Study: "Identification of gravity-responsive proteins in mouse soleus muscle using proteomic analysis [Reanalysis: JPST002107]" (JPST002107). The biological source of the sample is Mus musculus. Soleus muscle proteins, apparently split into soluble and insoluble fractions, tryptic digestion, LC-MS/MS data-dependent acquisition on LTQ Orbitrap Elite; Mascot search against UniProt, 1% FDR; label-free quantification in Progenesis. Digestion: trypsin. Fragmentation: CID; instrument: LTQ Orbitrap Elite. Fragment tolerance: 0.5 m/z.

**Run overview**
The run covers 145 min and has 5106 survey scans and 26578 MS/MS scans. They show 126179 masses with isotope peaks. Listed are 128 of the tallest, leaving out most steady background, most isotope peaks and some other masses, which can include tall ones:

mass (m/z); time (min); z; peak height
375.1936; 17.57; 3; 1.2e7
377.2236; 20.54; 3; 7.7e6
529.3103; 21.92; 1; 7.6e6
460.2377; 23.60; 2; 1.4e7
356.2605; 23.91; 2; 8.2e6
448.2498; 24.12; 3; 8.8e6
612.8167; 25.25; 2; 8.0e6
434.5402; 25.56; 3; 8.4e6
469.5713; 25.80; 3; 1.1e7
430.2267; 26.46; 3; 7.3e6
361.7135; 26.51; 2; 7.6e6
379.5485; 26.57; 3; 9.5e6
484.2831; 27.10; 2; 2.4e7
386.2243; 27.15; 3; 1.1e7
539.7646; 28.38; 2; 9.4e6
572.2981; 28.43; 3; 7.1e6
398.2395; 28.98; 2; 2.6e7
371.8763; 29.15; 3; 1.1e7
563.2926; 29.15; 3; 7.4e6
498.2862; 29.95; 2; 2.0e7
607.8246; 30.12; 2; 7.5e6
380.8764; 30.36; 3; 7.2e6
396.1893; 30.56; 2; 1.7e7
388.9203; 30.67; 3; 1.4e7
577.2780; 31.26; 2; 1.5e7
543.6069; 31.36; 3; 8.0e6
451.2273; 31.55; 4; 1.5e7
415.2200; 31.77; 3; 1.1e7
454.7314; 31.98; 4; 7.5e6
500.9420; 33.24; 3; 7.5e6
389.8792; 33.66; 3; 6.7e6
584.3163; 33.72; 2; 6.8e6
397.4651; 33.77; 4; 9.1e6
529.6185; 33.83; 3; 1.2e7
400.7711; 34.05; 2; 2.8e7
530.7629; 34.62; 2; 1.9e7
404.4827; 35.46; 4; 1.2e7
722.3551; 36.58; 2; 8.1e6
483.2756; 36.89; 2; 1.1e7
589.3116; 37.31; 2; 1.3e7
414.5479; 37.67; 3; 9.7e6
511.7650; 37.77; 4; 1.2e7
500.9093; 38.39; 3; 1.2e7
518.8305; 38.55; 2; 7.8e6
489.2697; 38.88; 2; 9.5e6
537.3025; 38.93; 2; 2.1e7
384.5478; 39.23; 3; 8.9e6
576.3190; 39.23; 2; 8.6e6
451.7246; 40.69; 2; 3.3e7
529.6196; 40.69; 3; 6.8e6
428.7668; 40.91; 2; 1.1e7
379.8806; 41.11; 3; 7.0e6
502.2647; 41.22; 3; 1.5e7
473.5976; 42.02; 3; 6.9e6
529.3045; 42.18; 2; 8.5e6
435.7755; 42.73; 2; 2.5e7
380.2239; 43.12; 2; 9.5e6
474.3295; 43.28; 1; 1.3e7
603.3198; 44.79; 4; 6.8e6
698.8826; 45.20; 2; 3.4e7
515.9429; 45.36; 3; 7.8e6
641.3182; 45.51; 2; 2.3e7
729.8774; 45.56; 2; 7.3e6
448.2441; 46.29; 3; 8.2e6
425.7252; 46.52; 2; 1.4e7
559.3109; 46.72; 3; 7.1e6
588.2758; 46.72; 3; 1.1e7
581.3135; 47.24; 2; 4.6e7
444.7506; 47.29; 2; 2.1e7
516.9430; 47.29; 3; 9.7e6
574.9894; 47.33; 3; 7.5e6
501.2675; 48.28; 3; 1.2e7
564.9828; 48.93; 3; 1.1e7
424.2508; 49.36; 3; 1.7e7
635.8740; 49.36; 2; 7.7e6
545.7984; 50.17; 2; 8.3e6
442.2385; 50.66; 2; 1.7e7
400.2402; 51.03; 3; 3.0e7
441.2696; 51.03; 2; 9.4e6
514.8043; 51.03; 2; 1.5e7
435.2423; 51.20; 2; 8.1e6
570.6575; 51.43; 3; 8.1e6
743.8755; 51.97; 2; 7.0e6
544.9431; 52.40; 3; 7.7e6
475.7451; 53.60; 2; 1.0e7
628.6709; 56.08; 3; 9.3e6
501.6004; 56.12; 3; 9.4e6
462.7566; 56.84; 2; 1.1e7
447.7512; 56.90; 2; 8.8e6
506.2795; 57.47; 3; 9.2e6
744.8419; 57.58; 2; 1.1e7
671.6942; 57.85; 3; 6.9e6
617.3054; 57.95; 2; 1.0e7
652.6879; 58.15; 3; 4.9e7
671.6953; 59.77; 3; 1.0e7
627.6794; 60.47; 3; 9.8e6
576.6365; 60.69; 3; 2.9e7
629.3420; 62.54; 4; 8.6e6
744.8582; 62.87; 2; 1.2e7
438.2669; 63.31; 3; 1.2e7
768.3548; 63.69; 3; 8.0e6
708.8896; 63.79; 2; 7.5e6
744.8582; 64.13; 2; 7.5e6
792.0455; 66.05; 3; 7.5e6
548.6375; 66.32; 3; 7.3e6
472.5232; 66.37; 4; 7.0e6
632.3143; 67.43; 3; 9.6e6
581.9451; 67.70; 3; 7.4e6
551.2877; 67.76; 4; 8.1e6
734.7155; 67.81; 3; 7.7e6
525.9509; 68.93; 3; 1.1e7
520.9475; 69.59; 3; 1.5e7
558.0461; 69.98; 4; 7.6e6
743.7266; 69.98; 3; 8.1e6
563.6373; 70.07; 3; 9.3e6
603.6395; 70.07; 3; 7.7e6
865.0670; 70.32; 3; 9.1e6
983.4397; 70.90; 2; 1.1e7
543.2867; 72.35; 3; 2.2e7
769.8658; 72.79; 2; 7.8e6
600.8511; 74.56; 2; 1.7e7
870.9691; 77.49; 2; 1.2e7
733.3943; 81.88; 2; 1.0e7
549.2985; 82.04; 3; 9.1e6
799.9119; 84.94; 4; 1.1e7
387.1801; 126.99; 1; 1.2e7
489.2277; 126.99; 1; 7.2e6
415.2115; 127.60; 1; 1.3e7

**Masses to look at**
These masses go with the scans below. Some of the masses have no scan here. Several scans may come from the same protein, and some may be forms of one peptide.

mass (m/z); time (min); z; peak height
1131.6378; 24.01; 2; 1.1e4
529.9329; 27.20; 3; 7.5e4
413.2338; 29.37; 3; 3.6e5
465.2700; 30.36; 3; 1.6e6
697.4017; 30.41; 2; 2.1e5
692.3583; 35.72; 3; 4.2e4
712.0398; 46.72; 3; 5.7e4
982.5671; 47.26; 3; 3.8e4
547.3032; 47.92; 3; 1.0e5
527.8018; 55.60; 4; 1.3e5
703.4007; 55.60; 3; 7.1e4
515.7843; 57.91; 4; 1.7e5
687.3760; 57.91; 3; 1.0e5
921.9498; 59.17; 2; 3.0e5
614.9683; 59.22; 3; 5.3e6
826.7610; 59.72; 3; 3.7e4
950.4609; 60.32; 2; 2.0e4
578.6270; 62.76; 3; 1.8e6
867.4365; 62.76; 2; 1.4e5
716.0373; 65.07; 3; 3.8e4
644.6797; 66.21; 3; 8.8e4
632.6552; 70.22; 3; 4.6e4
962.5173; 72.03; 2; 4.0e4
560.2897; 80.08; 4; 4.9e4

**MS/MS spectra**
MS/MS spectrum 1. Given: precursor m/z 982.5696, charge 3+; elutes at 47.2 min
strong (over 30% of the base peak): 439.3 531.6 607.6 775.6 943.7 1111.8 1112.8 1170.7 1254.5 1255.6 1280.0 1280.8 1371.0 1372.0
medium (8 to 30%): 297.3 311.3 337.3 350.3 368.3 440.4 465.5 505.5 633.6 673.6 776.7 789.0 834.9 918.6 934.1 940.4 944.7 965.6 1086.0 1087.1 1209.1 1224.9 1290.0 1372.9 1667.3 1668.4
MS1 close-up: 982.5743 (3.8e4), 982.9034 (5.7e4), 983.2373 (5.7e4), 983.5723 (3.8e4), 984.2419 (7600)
Marked peaks: [(531.6, "y5"), (1371.0, "y12"), (1667.3, "y15"), (1170.7, "y23(2+)"), (1254.5, "y25(2+)"), (1290.0, "y26(2+)"), (297.3, "b3"), (368.3, "b4"), (439.3, "b5"), (607.6, "b7"), (775.6, "b9"), (943.7, "b11"), (1111.8, "b13"), (1280.0, "b15"), (965.6, "b21(2+)"), (350.3, "b4-H2O"), (934.1, "b29(3+) or y29-H2O(3+)"), (440.4, "b5 13C"), (776.7, "b9 13C"), (944.7, "b11 13C"), (1112.8, "b13 13C"), (1372.0, "y12 13C")]
Top hit: KPAAAPAPAPAPAPAPAKPKEEKIDLSAIK
Certainty: very likely
Source protein: Myosin light chain 1/3, skeletal muscle isoform (Myl1, P05977)

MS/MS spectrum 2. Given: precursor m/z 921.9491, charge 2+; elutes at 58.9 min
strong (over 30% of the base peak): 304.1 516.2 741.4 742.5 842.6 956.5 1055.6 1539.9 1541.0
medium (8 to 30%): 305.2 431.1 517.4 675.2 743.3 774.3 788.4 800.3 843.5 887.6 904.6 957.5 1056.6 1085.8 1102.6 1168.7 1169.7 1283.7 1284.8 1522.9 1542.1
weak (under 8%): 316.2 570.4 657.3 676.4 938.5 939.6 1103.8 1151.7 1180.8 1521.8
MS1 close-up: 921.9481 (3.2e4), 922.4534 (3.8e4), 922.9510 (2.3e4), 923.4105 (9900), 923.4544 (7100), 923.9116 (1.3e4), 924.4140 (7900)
Marked peaks: [(304.1, "y2"), (516.2, "y4"), (741.4, "y6"), (842.6, "y7"), (956.5, "y8"), (1055.6, "y9"), (1168.7, "y10"), (1283.7, "y11"), (800.3, "y14(2+)"), (431.1, "b4"), (675.2, "b6"), (788.4, "b7"), (887.6, "b8"), (1102.6, "b10"), (1539.9, "b14"), (938.5, "y8-H2O"), (939.6, "y8-NH3"), (1151.7, "y10-NH3"), (657.3, "b6-H2O"), (1521.8, "b14-H2O"), (1522.9, "b14-NH3"), (517.4, "y4 13C"), (676.4, "b6 13C"), (742.5, "y6 13C"), (843.5, "y7 13C"), (957.5, "y8 13C"), (1056.6, "y9 13C"), (1103.8, "b10 13C"), (1169.7, "y10 13C"), (1284.8, "y11 13C"), (1541.0, "b14 13C")]
Top hit: MLDAEDIVNTPKPDER
Certainty: near certain
Source protein: Alpha-actinin-2 (Actn2, Q9JI91)

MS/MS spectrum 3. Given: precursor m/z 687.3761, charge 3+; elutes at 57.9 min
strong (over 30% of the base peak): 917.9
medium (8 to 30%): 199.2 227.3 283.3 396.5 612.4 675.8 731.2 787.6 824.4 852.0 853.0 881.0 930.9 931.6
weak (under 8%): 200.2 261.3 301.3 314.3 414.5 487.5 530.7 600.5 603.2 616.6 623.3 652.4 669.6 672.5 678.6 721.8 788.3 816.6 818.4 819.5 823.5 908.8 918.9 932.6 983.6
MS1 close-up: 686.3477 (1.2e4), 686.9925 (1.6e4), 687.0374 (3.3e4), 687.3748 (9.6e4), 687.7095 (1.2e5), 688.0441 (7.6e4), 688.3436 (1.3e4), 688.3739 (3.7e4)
Marked peaks: [(672.5, "y6"), (816.6, "y8"), (731.2, "y15(2+)"), (852.0, "y17(2+)"), (917.9, "y18(2+)"), (612.4, "y18(3+)"), (227.3, "b2"), (487.5, "b4"), (600.5, "b5"), (314.3, "y3-H2O"), (199.2, "a2"), (787.6, "y16(2+) or a8")]
Top hit: LIMELTGGGRESSGLNLGKK
Certainty: very likely
Source protein: Myozenin-1 (Myoz1, Q9JK37)

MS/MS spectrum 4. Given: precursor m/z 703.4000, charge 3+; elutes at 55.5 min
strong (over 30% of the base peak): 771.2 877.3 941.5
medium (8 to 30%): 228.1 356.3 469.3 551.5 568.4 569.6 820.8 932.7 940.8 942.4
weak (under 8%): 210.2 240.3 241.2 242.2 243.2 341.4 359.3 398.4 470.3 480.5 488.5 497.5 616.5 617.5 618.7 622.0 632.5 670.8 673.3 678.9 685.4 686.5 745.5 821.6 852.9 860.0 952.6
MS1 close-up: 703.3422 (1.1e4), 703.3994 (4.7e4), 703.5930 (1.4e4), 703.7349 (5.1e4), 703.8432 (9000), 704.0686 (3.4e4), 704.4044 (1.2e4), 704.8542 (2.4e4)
Marked peaks: [(359.3, "y3"), (488.5, "y4"), (745.5, "y6"), (771.2, "y13(2+)"), (820.8, "y14(2+)"), (877.3, "y15(2+)"), (941.5, "y16(2+)"), (356.3, "b3"), (469.3, "b4"), (568.4, "b5"), (210.2, "b2-H2O"), (551.5, "b5-NH3"), (228.1, "b2 or y2-H2O"), (569.6, "b5 13C")]
Top hit: VKQLVPVRDQSLQEELAR
Certainty: near certain
Source protein: Alpha-actinin-2 (Actn2, Q9JI91)

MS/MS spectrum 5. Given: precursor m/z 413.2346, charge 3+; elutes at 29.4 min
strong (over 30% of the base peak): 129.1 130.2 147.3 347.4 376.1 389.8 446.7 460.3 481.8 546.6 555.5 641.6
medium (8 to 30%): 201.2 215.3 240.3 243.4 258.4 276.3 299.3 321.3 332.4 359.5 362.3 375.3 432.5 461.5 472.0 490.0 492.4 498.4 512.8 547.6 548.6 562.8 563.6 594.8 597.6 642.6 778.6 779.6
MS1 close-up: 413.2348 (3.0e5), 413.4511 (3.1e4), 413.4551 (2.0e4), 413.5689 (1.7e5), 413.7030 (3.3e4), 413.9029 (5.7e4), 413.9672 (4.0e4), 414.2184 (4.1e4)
Marked peaks: [(147.3, "y1"), (276.3, "y2"), (347.4, "y3"), (460.3, "y4"), (597.6, "y5"), (299.3, "y5(2+)"), (498.4, "y8(2+)"), (562.8, "y9(2+)"), (243.4, "b2"), (641.6, "b5"), (321.3, "b5(2+)"), (778.6, "b6"), (389.8, "b6(2+)"), (446.7, "b7(2+)"), (481.8, "b8(2+)"), (546.6, "b9(2+)"), (130.2, "y1-NH3"), (215.3, "a2"), (461.5, "y4 13C"), (642.6, "b5 13C")]
Top hit: LERLEHLAEK
Certainty: near certain
Source protein: Alpha-actinin-2 (Actn2, Q9JI91)

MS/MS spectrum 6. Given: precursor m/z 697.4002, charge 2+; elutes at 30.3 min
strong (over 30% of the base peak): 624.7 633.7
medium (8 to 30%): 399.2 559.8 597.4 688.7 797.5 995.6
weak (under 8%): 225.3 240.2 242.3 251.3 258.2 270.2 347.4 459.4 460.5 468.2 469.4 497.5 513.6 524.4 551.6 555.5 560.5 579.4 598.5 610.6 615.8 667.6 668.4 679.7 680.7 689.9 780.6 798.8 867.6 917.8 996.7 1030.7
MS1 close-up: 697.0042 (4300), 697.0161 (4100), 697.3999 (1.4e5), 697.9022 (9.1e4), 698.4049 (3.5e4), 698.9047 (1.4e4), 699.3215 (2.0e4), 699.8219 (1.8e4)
Against scan 5, this peptide measures about 156.10 Da heavier. Shared peaks include scan 5's y3 and y5. Shifted by that mass, divided by the ion's charge: scan 5's b2 to 399.2 (b3 here), b5 to 797.5 (b6 here), b8(2+) to 559.8 (b9(2+) here), b9(2+) to 624.7 (b10(2+) here).
Marked peaks: [(347.4, "y3"), (597.4, "y5"), (995.6, "y8"), (270.2, "b2"), (399.2, "b3"), (555.5, "b4"), (668.4, "b5"), (797.5, "b6"), (559.8, "b9(2+)"), (624.7, "b10(2+)"), (258.2, "y2-H2O"), (579.4, "y5-H2O"), (780.6, "b6-NH3"), (1030.7, "b8-NH3"), (242.3, "a2"), (688.7, "precursor-H2O(2+)"), (598.5, "y5 13C"), (996.7, "y8 13C")]
Top hit: RLERLEHLAEK
Certainty: near certain
Source protein: Alpha-actinin-2 (Actn2, Q9JI91)

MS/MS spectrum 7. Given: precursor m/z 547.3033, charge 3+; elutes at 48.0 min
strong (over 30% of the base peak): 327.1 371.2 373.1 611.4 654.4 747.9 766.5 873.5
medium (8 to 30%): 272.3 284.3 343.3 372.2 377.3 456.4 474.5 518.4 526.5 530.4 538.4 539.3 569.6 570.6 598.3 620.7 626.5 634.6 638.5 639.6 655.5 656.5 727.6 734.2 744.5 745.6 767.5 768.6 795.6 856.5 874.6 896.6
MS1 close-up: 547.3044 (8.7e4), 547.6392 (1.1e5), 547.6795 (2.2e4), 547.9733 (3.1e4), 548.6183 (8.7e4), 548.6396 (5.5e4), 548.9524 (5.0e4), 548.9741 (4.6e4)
Marked peaks: [(373.1, "y3"), (744.5, "y6"), (873.5, "y7"), (371.2, "b3"), (654.4, "b5"), (896.6, "b7"), (634.6, "b10(2+)"), (343.3, "a3"), (372.2, "b3 13C"), (655.5, "b5 13C"), (874.6, "y7 13C")]
Top hit: RTIPWLENRTPEK
Certainty: near certain
Source protein: Alpha-actinin-2 (Actn2, Q9JI91)

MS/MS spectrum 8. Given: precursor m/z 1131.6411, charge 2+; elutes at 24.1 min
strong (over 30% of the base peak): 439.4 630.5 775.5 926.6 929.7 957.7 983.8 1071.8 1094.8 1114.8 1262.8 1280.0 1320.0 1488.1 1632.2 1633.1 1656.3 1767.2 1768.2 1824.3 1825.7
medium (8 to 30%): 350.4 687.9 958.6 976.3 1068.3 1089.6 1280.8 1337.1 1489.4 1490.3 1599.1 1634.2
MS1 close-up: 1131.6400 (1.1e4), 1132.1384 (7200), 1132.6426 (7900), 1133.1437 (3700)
Marked peaks: none made
Top hit: unidentified

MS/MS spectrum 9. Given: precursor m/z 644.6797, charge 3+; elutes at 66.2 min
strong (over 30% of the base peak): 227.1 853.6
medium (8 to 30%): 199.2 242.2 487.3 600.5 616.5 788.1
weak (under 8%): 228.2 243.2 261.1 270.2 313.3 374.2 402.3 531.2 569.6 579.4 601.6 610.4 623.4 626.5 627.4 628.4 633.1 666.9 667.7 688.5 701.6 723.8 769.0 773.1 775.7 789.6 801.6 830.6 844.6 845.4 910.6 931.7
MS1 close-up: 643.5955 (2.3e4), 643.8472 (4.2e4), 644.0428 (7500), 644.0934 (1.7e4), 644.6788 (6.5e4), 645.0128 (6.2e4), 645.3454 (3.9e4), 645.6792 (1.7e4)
Against scan 3, this peptide measures about 128.09 Da lighter. Shared peaks include scan 3's b2, b4 and b5. Shifted by that mass, divided by the ion's charge: scan 3's y8 to 688.5 (y7 here), y17(2+) to 788.1 (y16(2+) here), y18(2+) to 853.6 (y17(2+) here).
Marked peaks: [(688.5, "y7"), (775.7, "y8"), (616.5, "y13(2+)"), (723.8, "y15(2+)"), (788.1, "y16(2+)"), (853.6, "y17(2+)"), (227.1, "b2"), (487.3, "b4"), (600.5, "b5"), (701.6, "b6"), (199.2, "a2")]
Top hit: LIMELTGGGRESSGLNLGK
Certainty: near certain
Source protein: Myozenin-1 (Myoz1, Q9JK37)

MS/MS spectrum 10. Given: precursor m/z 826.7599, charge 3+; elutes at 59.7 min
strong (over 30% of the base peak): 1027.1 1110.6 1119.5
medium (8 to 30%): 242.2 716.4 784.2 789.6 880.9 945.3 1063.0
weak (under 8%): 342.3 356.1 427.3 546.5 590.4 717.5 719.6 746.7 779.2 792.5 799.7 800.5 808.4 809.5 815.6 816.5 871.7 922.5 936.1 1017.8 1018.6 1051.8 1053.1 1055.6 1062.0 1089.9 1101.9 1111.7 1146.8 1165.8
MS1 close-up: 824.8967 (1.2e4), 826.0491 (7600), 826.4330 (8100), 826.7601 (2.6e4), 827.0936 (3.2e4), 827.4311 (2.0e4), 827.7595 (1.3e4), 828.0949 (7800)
Marked peaks: [(1018.6, "y20(2+)"), (1062.0, "y21(2+)"), (242.2, "b2"), (880.9, "b17(2+)"), (945.3, "b18(2+)"), (356.1, "y3-H2O"), (427.3, "y4-H2O")]
Top hit: LQLSKNVLC[Carbamidomethyl]SAC[Carbamidomethyl]SGQGGKSGAVQK at M+1
Certainty: likely
Source protein: DnaJ homolog subfamily A member 2 (Dnaja2, Q9QYJ0), if the peptide is right

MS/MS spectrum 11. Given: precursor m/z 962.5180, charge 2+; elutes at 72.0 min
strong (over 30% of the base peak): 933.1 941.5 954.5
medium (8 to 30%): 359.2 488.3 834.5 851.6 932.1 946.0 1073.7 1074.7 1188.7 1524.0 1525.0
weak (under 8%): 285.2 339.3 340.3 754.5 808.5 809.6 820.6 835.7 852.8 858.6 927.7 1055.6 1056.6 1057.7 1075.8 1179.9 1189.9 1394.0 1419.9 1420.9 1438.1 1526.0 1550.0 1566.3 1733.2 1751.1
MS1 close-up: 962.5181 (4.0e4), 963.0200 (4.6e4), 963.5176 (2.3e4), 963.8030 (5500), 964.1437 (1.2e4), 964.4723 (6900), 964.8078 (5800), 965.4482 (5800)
Marked peaks: [(359.2, "y3"), (488.3, "y4"), (858.6, "y7"), (1073.7, "y9"), (1188.7, "y10"), (820.6, "y14(2+)"), (285.2, "b2"), (851.6, "b7"), (1179.9, "b10"), (927.7, "y8-H2O"), (1055.6, "y9-H2O"), (1056.6, "y9-NH3"), (1524.0, "y13-NH3"), (834.5, "b7-NH3"), (1419.9, "b12-NH3"), (835.7, "b7-NH3 13C"), (1057.7, "y9-NH3 13C"), (1074.7, "y9 13C"), (1189.9, "y10 13C"), (1420.9, "b12-NH3 13C"), (1525.0, "y13-NH3 13C")]
Top hit: [Carbamyl]-QLVPVRDQSLQEELAR
Certainty: toss-up
Source protein: Alpha-actinin-2 (Actn2, Q9JI91), if the peptide is right

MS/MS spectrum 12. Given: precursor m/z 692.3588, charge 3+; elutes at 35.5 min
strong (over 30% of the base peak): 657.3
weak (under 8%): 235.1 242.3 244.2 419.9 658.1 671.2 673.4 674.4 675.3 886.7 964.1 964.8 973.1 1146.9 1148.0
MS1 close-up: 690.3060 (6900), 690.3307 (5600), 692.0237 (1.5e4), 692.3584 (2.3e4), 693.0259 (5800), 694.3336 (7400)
Marked peaks: none made
Top hit: no confident match

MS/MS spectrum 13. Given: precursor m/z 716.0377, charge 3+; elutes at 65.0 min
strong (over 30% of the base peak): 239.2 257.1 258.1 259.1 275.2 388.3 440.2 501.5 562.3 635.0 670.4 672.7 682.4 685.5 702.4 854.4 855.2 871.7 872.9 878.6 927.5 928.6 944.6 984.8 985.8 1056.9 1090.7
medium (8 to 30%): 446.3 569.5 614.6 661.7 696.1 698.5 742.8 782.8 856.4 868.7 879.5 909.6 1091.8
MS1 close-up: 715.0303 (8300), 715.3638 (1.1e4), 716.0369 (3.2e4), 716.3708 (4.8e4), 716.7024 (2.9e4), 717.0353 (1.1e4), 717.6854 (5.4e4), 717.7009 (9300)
Marked peaks: [(275.2, "y2"), (388.3, "y3"), (501.5, "y4"), (614.6, "y5"), (742.8, "y6"), (871.7, "y7"), (854.4, "y14(2+)"), (440.2, "b4"), (569.5, "b5"), (670.4, "b6"), (927.5, "b8"), (1090.7, "b9"), (909.6, "b8-H2O")]
Top hit: [Carbamyl]-ASTHETWAYGKEQILLQK
Certainty: very likely
Source protein: Alpha-actinin-2 (Actn2, Q9JI91)

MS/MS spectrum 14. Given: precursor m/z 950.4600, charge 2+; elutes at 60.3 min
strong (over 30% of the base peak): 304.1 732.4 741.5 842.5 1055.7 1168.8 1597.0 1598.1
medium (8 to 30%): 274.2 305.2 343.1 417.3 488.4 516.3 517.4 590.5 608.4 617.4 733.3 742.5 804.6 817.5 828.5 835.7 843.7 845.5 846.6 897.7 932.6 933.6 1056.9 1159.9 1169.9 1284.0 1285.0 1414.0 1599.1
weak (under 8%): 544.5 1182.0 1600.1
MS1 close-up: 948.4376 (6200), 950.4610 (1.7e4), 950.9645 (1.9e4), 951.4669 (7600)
Relative to scan 2, this peptide measures about 57.02 Da heavier. Shared peaks include scan 2's y2, y4, y6, y7, y9, y10 and y11. Shifted by that mass: scan 2's b4 to 488.4, b6 to 732.4, b7 to 845.5, b10 to 1159.9, b14 to 1597.0.
Marked peaks: [(304.1, "y2"), (516.3, "y4"), (741.5, "y6"), (842.5, "y7"), (1055.7, "y9"), (1168.8, "y10"), (1284.0, "y11"), (417.3, "b3"), (488.4, "b4"), (617.4, "b5"), (732.4, "b6"), (845.5, "b7"), (1159.9, "b10"), (1597.0, "b14"), (828.5, "b7-NH3"), (274.2, "a2"), (817.5, "a7"), (517.4, "y4 13C"), (733.3, "b6 13C"), (742.5, "y6 13C"), (843.7, "y7 13C"), (1169.9, "y10 13C"), (1285.0, "y11 13C"), (1598.1, "b14 13C")]
Top hit: [Carbamidomethyl]-MLDAEDIVNTPKPDER
Certainty: likely
Source protein: Alpha-actinin-2 (Actn2, Q9JI91), if the peptide is right

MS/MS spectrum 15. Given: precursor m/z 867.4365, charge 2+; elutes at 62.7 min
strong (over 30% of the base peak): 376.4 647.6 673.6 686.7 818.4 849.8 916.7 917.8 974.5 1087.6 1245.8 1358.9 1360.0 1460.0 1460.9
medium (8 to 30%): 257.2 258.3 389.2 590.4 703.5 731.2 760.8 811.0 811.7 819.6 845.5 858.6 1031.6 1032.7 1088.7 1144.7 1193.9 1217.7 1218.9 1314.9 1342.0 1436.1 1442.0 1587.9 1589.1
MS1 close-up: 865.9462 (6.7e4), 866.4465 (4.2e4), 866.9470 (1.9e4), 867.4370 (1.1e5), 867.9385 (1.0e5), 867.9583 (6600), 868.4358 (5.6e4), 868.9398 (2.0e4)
Marked peaks: [(376.4, "y3"), (590.4, "y5"), (647.6, "y6"), (760.8, "y7"), (916.7, "y8"), (1031.6, "y9"), (1217.7, "y10"), (673.6, "y11(2+)"), (1460.9, "y12"), (731.2, "y12(2+)"), (811.0, "y13(2+)"), (389.2, "b3"), (703.5, "b5"), (818.4, "b6"), (974.5, "b7"), (1087.6, "b8"), (1144.7, "b9"), (1245.8, "b10"), (1358.9, "b11"), (1460.0, "b12"), (1587.9, "b13"), (1342.0, "b11-NH3"), (1442.0, "b12-H2O"), (257.2, "y2-H2O or b2-NH3"), (858.6, "precursor-H2O(2+)"), (917.8, "y8 13C"), (1032.7, "y9 13C"), (1088.7, "b8 13C"), (1218.9, "y10 13C"), (1360.0, "b11 13C"), (1589.1, "b13 13C")]
Top hit: IC[Carbamidomethyl]DQWDRLGTLTQK
Certainty: near certain
Source protein: Alpha-actinin-2 (Actn2, Q9JI91)

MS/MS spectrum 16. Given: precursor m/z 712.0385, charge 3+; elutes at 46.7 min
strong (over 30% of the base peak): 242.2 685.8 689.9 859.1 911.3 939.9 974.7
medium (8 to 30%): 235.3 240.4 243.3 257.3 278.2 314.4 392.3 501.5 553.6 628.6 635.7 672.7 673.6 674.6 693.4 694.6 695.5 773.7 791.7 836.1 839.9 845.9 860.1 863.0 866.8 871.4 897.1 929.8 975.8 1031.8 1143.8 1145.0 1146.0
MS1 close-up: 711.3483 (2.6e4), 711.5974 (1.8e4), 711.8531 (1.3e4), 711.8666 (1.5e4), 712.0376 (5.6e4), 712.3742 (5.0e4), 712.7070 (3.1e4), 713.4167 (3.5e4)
Marked peaks: none made
Top hit: unidentified

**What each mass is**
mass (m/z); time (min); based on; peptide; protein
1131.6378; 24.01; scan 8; unassigned; -
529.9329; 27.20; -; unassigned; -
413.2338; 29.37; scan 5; LERLEHLAEK; Actn2
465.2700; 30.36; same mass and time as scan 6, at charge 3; RLERLEHLAEK; Actn2
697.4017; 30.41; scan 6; RLERLEHLAEK; Actn2
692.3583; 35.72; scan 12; unassigned; -
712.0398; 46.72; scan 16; unassigned; -
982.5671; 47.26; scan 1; KPAAAPAPAPAPAPAPAKPKEEKIDLSAIK; Myl1
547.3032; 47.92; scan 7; RTIPWLENRTPEK; Actn2
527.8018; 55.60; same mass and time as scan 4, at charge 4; VKQLVPVRDQSLQEELAR; Actn2
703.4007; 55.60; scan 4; VKQLVPVRDQSLQEELAR; Actn2
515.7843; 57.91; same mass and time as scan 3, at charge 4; LIMELTGGGRESSGLNLGKK; Myoz1
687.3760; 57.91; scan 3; LIMELTGGGRESSGLNLGKK; Myoz1
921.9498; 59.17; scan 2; MLDAEDIVNTPKPDER; Actn2
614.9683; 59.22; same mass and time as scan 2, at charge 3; MLDAEDIVNTPKPDER; Actn2
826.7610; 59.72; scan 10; LQLSKNVLC[Carbamidomethyl]SAC[Carbamidomethyl]SGQGGKSGAVQK at M+1 (uncertain); Dnaja2, if the peptide is right
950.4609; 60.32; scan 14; [Carbamidomethyl]-MLDAEDIVNTPKPDER (uncertain); Actn2, if the peptide is right
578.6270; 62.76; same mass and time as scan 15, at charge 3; IC[Carbamidomethyl]DQWDRLGTLTQK; Actn2
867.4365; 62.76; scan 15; IC[Carbamidomethyl]DQWDRLGTLTQK; Actn2
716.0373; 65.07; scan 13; [Carbamyl]-ASTHETWAYGKEQILLQK; Actn2
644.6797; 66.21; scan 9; LIMELTGGGRESSGLNLGK; Myoz1
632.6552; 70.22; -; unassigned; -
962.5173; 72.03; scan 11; [Carbamyl]-QLVPVRDQSLQEELAR (only a guess); Actn2, if the peptide is right
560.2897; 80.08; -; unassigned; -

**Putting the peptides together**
- Scans 2, 4, 5, 6, 7, 13 and 15: 7 peptides of Alpha-actinin-2 (Actn2, Q9JI91). These scans cover residues 228-243, 299-311, 395-405, 410-427, 486-499 and 614-631 of its 894 residues. Scans 11 and 14 may belong here too.
- Scans 3 and 9: 2 peptides of Myozenin-1 (Myoz1, Q9JK37). These scans cover residues 18-37 of its 296 residues.